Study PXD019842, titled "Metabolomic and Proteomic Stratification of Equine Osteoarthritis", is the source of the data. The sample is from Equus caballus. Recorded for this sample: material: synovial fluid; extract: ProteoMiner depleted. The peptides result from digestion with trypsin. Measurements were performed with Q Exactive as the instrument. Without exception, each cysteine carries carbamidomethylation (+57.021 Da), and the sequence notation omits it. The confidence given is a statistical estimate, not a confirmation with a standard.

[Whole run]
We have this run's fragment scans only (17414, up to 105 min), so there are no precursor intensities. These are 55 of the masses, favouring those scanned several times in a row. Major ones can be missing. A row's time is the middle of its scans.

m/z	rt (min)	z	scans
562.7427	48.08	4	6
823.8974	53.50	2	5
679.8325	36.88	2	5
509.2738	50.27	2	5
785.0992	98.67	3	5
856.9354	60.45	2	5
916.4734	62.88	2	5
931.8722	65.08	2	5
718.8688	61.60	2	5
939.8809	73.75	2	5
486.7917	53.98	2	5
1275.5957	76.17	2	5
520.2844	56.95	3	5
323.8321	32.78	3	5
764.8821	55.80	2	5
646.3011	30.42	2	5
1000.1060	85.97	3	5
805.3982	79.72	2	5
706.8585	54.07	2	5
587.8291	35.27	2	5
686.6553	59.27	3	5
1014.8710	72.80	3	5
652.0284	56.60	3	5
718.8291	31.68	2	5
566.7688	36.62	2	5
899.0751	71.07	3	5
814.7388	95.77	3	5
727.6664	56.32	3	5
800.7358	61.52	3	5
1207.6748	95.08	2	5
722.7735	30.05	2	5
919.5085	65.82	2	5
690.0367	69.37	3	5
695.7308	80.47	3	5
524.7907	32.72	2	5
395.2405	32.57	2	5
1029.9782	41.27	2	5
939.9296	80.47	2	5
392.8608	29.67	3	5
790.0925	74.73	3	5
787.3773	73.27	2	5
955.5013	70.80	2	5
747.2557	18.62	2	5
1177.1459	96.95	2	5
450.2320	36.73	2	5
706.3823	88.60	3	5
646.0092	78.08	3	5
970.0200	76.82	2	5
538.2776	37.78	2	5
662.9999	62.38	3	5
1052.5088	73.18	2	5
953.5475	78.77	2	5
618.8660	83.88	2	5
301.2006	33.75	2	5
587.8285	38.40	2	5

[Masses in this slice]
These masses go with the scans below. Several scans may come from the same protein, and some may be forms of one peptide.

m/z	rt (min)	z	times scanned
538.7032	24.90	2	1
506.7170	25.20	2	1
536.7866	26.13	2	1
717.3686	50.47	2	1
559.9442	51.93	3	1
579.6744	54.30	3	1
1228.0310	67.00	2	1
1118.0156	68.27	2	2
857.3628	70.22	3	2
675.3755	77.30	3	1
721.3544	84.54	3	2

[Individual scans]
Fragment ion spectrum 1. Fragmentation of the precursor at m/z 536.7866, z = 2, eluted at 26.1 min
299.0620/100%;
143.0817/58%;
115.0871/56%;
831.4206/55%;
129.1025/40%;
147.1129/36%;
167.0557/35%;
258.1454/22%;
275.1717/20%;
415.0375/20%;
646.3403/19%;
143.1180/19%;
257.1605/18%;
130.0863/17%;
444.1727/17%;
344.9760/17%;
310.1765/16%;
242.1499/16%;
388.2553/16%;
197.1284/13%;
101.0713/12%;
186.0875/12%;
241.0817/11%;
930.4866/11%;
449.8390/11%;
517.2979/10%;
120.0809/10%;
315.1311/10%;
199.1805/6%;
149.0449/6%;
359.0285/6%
Peak labels: 147.1129: y1+ +K | 275.1717: y2+ +Q | 388.2553: y3+ +I | 517.2979: y4+ +E | 646.3403: y5+ +E | 831.4206: y7+ +GQ | 930.4866: y8+ +V | 143.0817: b2+ +AA | 242.1499: b3+ +V | 129.1025: y1-H2O+ | 130.0863: y1-NH3+ | 257.1605: y2-H2O+ | 258.1454: y2-NH3+ | 115.0871: a2+ | 186.0875: internal GQ | 315.1311: internal GQE | 444.1727: internal GQEE | 101.0713: imm Q
Peptide candidates:
* AAVGQEEIQK - confident
Source protein: Spectrin alpha, erythrocytic 1 (SPTA1, F6ZK25)

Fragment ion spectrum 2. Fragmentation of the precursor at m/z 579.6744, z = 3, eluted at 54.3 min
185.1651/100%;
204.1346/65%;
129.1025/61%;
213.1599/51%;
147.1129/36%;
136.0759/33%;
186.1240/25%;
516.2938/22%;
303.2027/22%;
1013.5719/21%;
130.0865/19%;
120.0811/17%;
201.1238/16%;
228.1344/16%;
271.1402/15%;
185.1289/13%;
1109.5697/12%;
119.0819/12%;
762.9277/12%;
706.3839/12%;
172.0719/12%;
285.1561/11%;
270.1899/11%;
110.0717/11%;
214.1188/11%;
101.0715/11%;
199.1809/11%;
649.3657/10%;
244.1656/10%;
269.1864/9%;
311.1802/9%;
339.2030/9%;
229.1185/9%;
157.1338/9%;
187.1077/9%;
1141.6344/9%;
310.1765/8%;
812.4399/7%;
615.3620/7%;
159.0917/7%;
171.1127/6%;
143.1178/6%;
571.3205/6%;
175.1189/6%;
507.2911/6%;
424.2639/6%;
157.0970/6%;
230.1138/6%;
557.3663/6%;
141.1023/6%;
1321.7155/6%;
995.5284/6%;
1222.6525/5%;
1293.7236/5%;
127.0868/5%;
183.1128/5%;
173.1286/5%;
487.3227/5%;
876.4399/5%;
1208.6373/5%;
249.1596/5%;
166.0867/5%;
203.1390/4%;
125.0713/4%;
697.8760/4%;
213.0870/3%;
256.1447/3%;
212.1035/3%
Peak labels: 147.1129: y1+ +K | 204.1346: y2+ +G | 303.2027: y3+ +V | 487.3227: y5+ +AL | 244.1656: y5++ | 1013.5719: y10+ | 507.2911: y10++ | 1141.6344: y11+ +Q | 571.3205: y11++ | 649.3657: y13++ +GV | 706.3839: y14++ +N | 762.9277: y15++ +L | 213.1599: b2+ +VL | 1321.7155: b13+ | 129.1025: y1-H2O+ | 130.0865: y1-NH3+ | 186.1240: y2-H2O+ | 187.1077: y2-NH3+ | 697.8760: y14-NH3++ | 185.1651: a2+ | 1293.7236: a13+ | 157.0970: internal GV | 157.1338: internal AL-CO | 172.0719: internal NG | 185.1289: internal AL | 228.1344: internal LN | 271.1402: internal NGV | 285.1561: internal LNG | 101.0715: imm Q
Peptide candidates:
* VLLNGVQPSRADALVGK - confident
Source protein: Complement C3 (C3, A0A9L0RG95)

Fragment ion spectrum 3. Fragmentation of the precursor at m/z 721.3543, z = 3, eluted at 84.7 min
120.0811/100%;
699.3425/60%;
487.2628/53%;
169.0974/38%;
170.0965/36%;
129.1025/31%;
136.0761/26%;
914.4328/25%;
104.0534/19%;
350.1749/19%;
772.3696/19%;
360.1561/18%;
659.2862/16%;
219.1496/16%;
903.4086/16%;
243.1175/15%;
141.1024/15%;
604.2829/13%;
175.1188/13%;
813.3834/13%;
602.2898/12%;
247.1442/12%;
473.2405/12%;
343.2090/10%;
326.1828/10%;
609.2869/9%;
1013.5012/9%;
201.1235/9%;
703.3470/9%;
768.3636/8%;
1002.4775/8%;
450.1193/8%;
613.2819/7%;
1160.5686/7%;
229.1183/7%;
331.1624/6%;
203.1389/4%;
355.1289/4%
Peak labels: 175.1188: y1+ +R | 343.2090: y3+ +PA | 487.2628: y5+ +GS | 602.2898: y6+ +D | 699.3425: y7+ +P | 350.1749: y7++ | 813.3834: y8+ +N | 914.4328: y9+ +T | 1013.5012: y10+ +V | 1160.5686: y11+ +F | 169.0974: b2+ +PA | 659.2862: b6+ | 772.3696: b7+ +L | 903.4086: b8+ +M | 1002.4775: b9+ +V | 326.1828: y3-NH3+ | 141.1024: a2+ | 201.1235: internal VT | 219.1496: internal VF-CO | 229.1183: internal DL | 247.1442: internal VF | 360.1561: internal PFD | 473.2405: internal PFDL | 604.2829: internal PFDLM | 703.3470: internal PFDLMV | 104.0534: imm M | 120.0811: imm F
Peptide candidates:
* PAMPFDLMVFVTNPDGSPAR - confident
Source protein: Complement C3 (C3, A0A9L0RG95)

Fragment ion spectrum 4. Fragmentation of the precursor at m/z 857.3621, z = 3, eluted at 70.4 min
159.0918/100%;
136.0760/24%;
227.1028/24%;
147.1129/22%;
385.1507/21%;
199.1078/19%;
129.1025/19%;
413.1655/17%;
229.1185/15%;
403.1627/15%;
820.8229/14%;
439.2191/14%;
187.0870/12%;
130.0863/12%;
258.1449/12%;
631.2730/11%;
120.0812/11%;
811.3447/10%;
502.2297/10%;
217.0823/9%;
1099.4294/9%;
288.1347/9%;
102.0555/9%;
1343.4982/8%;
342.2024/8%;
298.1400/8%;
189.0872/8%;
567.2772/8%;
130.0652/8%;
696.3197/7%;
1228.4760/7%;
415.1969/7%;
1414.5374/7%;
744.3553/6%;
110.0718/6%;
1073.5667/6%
Peak labels: 147.1129: y1+ +K | 439.2191: y3+ +YE | 567.2772: y4+ +Q | 696.3197: y5+ +E | 811.3447: y6+ +D | 1099.4294: y8+ +CQ | 1228.4760: y9+ +E | 1343.4982: y10+ +D | 1414.5374: y11+ +A | 820.8229: y13++ +PE | 217.0823: b2+ +DT | 403.1627: b3+ +W | 502.2297: b4+ +V | 631.2730: b5+ +E | 744.3553: b6+ +L | 129.1025: y1-H2O+ | 130.0863: y1-NH3+ | 258.1449: y2-H2O+ | 385.1507: b3-H2O+ | 189.0872: a2+ | 199.1078: internal PE-CO | 227.1028: internal PE | 229.1185: internal VE | 288.1347: internal TW | 298.1400: internal PEA | 342.2024: internal VEL | 413.1655: internal PEAD | 415.1969: internal WVE | 102.0555: imm E | 136.0760: imm Y | 159.0918: imm W
Peptide candidates:
* DTWVELWPEADECQDEQYEK - confident
Source protein: a variant or close relative of Complement C3 (C3, A0A9L0RG95)

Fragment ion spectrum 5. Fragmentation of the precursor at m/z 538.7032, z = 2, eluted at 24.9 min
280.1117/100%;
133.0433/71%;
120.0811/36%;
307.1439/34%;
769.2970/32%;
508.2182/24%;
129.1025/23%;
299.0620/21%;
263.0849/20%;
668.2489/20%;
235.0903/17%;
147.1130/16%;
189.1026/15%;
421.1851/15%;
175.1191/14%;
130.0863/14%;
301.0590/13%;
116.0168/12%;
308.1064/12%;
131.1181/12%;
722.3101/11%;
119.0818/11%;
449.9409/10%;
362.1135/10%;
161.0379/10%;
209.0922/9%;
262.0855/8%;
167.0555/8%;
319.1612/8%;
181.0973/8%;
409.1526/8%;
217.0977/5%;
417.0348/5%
Peak labels: 147.1130: y1+ +K | 307.1439: y2+ +C | 421.1851: y3+ +N | 508.2182: y4+ +S | 668.2489: y5+ +C | 769.2970: y6+ +T | 308.1064: b2+ +CF | 409.1526: b3+ +T | 129.1025: y1-H2O+ | 130.0863: y1-NH3+ | 133.0433: a1+ | 280.1117: a2+ | 262.0855: internal TC | 362.1135: internal CSN | 120.0811: imm F
Peptide candidates:
* CFTCSNCK - confident
Source protein: Four and a half LIM domains protein 1 (FHL1, A0A9L0R1E1)

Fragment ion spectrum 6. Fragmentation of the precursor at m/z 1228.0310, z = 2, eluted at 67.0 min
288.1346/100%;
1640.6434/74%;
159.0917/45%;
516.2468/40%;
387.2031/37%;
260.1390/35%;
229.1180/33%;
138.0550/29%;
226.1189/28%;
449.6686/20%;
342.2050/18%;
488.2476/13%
Peak labels: 1640.6434: y13+ | 288.1346: b2+ +TW | 387.2031: b3+ +V | 516.2468: b4+ +E | 260.1390: a2+ | 488.2476: a4+ | 229.1180: internal VE | 342.2050: internal VEL | 159.0917: imm W
Peptide candidates:
* TWVELWPEADECQDEQYEK - tentative
Source protein: a variant or close relative of Complement C3 (C3, A0A9L0RG95), if the peptide is right

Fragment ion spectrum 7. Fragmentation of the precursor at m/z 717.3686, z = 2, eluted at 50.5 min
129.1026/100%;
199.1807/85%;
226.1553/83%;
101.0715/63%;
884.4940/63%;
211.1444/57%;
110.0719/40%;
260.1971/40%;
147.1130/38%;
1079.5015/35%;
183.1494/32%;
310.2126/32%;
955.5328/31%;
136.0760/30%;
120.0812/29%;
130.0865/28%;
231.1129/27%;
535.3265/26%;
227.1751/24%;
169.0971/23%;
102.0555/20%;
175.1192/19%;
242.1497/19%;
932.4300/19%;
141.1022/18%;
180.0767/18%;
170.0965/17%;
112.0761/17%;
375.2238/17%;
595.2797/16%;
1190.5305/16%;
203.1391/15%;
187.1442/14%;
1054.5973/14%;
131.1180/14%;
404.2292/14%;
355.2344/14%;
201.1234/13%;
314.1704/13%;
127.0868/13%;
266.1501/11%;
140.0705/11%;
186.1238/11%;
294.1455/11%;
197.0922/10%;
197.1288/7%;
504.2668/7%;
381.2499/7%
Peak labels: 147.1130: y1+ +K | 260.1971: y2+ +L | 375.2238: y3+ +D | 504.2668: y4+ +E | 932.4300: y8+ | 1079.5015: y9+ +F | 227.1751: b2+ +LL | 355.2344: b3+ +Q | 129.1026: y1-H2O+ | 130.0865: y1-NH3+ | 1190.5305: y10-NH3+ | 595.2797: y10-H2O++ | 199.1807: a2+ | 101.0715: imm Q | 102.0555: imm E | 120.0812: imm F
Peptide candidates:
* LLQFENNAEDLK - confident
Source protein: Spectrin alpha, erythrocytic 1 (SPTA1, F6ZK25)

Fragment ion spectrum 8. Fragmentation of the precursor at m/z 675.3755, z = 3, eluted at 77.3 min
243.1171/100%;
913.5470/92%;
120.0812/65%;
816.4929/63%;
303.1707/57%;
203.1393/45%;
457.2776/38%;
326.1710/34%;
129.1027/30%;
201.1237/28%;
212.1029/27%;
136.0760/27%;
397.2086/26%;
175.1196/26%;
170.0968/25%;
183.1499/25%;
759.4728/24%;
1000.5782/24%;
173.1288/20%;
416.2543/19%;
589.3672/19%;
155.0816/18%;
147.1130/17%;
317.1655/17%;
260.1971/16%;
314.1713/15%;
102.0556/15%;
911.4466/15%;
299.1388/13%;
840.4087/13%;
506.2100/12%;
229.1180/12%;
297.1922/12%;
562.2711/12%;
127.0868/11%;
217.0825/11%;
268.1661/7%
Peak labels: 175.1196: y1+ +R | 589.3672: y5+ | 759.4728: y7+ +GL | 816.4929: y8+ +G | 913.5470: y9+ +P | 457.2776: y9++ | 1000.5782: y10+ +S | 326.1710: b3+ +PLD | 397.2086: b4+ +A | 840.4087: b9+ | 911.4466: b10+ +A | 183.1499: a2+ | 212.1029: internal PGG | 102.0556: imm E
Peptide candidates:
* PLDALGSEGALSPGGLTSLLR - confident
Source protein: C4a anaphylatoxin (LOC100059239, A0A9L0R7H5)

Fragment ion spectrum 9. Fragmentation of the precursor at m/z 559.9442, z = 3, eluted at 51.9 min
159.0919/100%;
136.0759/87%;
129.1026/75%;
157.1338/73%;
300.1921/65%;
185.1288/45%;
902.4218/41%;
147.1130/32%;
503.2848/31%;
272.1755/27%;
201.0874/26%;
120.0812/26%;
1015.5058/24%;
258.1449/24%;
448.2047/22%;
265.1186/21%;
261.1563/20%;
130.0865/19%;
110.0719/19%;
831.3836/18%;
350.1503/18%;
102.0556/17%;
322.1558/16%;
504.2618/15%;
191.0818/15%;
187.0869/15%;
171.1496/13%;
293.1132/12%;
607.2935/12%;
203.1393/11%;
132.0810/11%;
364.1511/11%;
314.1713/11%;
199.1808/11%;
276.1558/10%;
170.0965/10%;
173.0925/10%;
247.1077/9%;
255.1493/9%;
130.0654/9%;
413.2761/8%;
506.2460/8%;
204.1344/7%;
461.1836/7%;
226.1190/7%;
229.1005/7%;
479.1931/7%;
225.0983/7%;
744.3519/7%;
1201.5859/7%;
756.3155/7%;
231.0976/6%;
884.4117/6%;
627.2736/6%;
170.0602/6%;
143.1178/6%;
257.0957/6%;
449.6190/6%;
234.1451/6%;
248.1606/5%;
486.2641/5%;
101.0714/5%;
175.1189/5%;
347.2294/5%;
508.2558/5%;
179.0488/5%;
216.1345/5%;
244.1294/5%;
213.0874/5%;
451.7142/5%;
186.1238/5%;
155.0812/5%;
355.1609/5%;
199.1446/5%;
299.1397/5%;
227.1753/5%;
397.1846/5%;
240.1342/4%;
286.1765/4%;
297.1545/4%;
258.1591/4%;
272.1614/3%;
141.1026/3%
Peak labels: 147.1130: y1+ +K | 276.1558: y2+ +E | 506.2460: y4+ +TE | 607.2935: y5+ +T | 744.3519: y6+ +H | 831.3836: y7+ +S | 902.4218: y8+ +A | 451.7142: y8++ | 1015.5058: y9+ +I | 508.2558: y9++ | 1201.5859: y10+ +W | 185.1288: b2+ +LA | 314.1713: b3+ +E | 129.1026: y1-H2O+ | 130.0865: y1-NH3+ | 258.1449: y2-H2O+ | 884.4117: y8-H2O+ | 157.1338: a2+ | 286.1765: a3+ | 173.0925: internal AE-CO | 201.0874: internal AE | 213.0874: internal TE-H2O | 225.0983: internal SH | 231.0976: internal TE | 265.1186: internal EY-CO | 272.1614: internal IAS | 293.1132: internal EY | 322.1558: internal YW-CO | 350.1503: internal YW | 364.1511: internal AEY | 397.1846: internal ASHT | 461.1836: internal EYW-H2O | 479.1931: internal EYW | 102.0556: imm E | 110.0719: imm H | 136.0759: imm Y | 159.0919: imm W
Peptide candidates:
* LAEYWIASHTTEEK - confident
Source protein: C4a anaphylatoxin (LOC100059239, A0A9L0R7H5)

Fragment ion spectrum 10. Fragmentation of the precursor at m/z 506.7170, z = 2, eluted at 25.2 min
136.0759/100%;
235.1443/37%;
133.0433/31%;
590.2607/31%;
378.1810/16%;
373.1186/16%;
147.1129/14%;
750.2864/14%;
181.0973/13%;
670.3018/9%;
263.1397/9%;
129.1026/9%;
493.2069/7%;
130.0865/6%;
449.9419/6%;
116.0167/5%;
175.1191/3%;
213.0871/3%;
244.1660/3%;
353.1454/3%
Peak labels: 147.1129: y1+ +K | 378.1810: y3+ +CA | 493.2069: y4+ +D | 590.2607: y5+ +P | 750.2864: y6+ +C | 263.1397: b2+ +VY | 129.1026: y1-H2O+ | 130.0865: y1-NH3+ | 235.1443: a2+ | 213.0871: internal PD | 373.1186: internal CPD | 133.0433: imm C(cam) | 136.0759: imm Y
Peptide candidates:
* VYCPDCAK - confident
Source protein: Four and a half LIM domains protein 1 (FHL1, A0A9L0R1E1)

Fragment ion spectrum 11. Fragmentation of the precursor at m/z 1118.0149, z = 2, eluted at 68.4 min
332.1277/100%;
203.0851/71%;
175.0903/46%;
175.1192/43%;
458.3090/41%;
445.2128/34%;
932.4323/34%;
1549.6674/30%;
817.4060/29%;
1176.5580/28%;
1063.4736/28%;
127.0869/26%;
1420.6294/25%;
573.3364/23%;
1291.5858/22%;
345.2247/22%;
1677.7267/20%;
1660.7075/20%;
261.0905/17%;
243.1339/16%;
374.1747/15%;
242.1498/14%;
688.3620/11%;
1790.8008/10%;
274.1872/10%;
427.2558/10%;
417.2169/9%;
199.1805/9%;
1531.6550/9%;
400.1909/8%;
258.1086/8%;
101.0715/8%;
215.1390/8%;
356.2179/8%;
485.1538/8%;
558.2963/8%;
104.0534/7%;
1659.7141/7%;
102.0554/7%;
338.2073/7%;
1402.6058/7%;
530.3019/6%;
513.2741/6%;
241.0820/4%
Peak labels: 175.1192: y1+ +R | 274.1872: y2+ +V | 345.2247: y3+ +A | 458.3090: y4+ +I | 573.3364: y5+ +D | 688.3620: y6+ +D | 817.4060: y7+ +E | 932.4323: y8+ +D | 1063.4736: y9+ +M | 1176.5580: y10+ +L | 1291.5858: y11+ +D | 1420.6294: y12+ +E | 1549.6674: y13+ +E | 1677.7267: y14+ +Q | 1790.8008: y15+ +L | 203.0851: b2+ +AM | 332.1277: b3+ +E | 445.2128: b4+ +L | 558.2963: b5+ +L | 1402.6058: y12-H2O+ | 1531.6550: y13-H2O+ | 1659.7141: y14-H2O+ | 1660.7075: y14-NH3+ | 175.0903: a2+ | 417.2169: a4+ | 530.3019: a5+ | 215.1390: internal EL-CO | 242.1498: internal LQ | 243.1339: internal EL | 258.1086: internal QE | 261.0905: internal ME | 338.2073: internal ELL-H2O | 356.2179: internal ELL | 374.1747: internal MEL | 101.0715: imm Q | 102.0554: imm E | 104.0534: imm M
Peptide candidates:
* AMELLQEEDLMDEDDIAVR - confident
Source protein: C4a anaphylatoxin (LOC100059239, A0A9L0R7H5)

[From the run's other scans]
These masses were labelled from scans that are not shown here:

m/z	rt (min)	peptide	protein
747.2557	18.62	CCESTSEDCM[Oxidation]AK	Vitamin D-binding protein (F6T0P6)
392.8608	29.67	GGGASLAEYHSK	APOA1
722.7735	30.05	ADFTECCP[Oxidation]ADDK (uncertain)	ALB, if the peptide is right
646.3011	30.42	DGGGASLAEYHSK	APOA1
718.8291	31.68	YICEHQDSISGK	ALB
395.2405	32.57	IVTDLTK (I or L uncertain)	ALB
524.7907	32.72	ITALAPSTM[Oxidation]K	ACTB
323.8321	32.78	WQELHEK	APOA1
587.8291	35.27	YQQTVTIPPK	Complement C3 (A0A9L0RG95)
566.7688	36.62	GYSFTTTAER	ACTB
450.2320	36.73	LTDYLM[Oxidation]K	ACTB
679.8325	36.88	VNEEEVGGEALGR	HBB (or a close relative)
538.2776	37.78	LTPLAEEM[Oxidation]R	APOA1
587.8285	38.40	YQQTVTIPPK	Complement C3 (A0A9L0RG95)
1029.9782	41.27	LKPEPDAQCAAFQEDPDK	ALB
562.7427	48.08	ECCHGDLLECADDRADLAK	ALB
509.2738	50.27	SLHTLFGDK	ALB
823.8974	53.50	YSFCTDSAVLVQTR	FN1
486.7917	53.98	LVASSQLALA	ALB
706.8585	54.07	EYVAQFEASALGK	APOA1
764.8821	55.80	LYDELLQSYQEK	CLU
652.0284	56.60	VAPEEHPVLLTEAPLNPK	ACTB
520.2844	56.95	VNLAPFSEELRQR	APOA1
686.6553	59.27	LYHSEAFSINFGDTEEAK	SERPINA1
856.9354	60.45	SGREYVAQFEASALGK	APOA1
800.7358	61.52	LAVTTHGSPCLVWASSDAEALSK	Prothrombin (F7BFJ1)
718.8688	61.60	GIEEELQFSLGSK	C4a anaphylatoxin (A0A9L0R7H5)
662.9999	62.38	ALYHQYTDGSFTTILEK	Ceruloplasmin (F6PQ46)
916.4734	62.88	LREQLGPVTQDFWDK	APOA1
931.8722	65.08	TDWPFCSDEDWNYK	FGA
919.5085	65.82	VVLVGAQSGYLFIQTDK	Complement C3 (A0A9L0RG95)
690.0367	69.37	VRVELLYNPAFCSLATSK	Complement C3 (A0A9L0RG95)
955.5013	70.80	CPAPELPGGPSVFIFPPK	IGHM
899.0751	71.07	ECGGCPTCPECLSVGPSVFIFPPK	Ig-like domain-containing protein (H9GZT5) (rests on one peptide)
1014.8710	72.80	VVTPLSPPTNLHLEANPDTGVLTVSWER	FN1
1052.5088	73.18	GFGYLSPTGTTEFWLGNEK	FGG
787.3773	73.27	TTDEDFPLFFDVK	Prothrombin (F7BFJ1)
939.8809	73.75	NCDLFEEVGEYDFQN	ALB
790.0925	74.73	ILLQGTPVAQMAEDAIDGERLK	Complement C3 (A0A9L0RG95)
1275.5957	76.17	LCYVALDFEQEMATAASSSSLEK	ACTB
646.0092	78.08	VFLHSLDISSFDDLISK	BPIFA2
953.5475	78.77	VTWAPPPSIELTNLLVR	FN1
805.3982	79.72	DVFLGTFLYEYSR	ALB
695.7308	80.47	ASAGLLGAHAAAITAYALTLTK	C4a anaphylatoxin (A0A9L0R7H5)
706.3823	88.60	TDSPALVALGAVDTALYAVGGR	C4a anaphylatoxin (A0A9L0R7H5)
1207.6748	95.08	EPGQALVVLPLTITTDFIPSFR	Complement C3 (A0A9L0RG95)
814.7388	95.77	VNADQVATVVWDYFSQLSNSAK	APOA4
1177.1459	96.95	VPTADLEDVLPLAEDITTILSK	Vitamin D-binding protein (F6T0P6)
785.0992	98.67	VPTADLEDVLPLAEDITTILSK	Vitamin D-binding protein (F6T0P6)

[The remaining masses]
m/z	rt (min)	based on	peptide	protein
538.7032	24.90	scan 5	CFTCSNCK	FHL1
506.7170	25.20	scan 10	VYCPDCAK	FHL1
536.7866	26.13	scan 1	AAVGQEEIQK	SPTA1
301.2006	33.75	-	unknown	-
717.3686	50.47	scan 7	LLQFENNAEDLK	SPTA1
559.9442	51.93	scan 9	LAEYWIASHTTEEK	C4a anaphylatoxin (A0A9L0R7H5)
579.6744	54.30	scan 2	VLLNGVQPSRADALVGK	Complement C3 (A0A9L0RG95)
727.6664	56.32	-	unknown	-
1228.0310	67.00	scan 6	TWVELWPEADECQDEQYEK (uncertain)	a variant or close relative of Complement C3 (A0A9L0RG95), if the peptide is right
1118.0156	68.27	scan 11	AMELLQEEDLMDEDDIAVR	C4a anaphylatoxin (A0A9L0R7H5)
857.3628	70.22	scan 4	DTWVELWPEADECQDEQYEK	a variant or close relative of Complement C3 (A0A9L0RG95)
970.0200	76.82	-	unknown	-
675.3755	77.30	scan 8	PLDALGSEGALSPGGLTSLLR	C4a anaphylatoxin (A0A9L0R7H5)
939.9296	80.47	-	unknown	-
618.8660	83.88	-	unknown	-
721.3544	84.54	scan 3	PAMPFDLMVFVTNPDGSPAR	Complement C3 (A0A9L0RG95)
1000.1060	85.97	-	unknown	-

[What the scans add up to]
- Scans 1 and 7: 2 peptides of Spectrin alpha, erythrocytic 1 (SPTA1, F6ZK25). These scans cover residues 680-691 and 1774-1783 of its 2320 residues.
- Scans 2, 3 and 4: 3 peptides of Complement C3 (C3, A0A9L0RG95) or of its close relatives. Scan 6 may belong here too.
- Scans 5 and 10: 2 peptides of Four and a half LIM domains protein 1 (FHL1, A0A9L0R1E1). These scans cover residues 225-232 and 370-377 of its 379 residues.
- Scans 8, 9 and 11: 3 peptides of C4a anaphylatoxin (LOC100059239, A0A9L0R7H5). These scans cover residues 757-775, 985-1005 and 1312-1325 of its 1744 residues.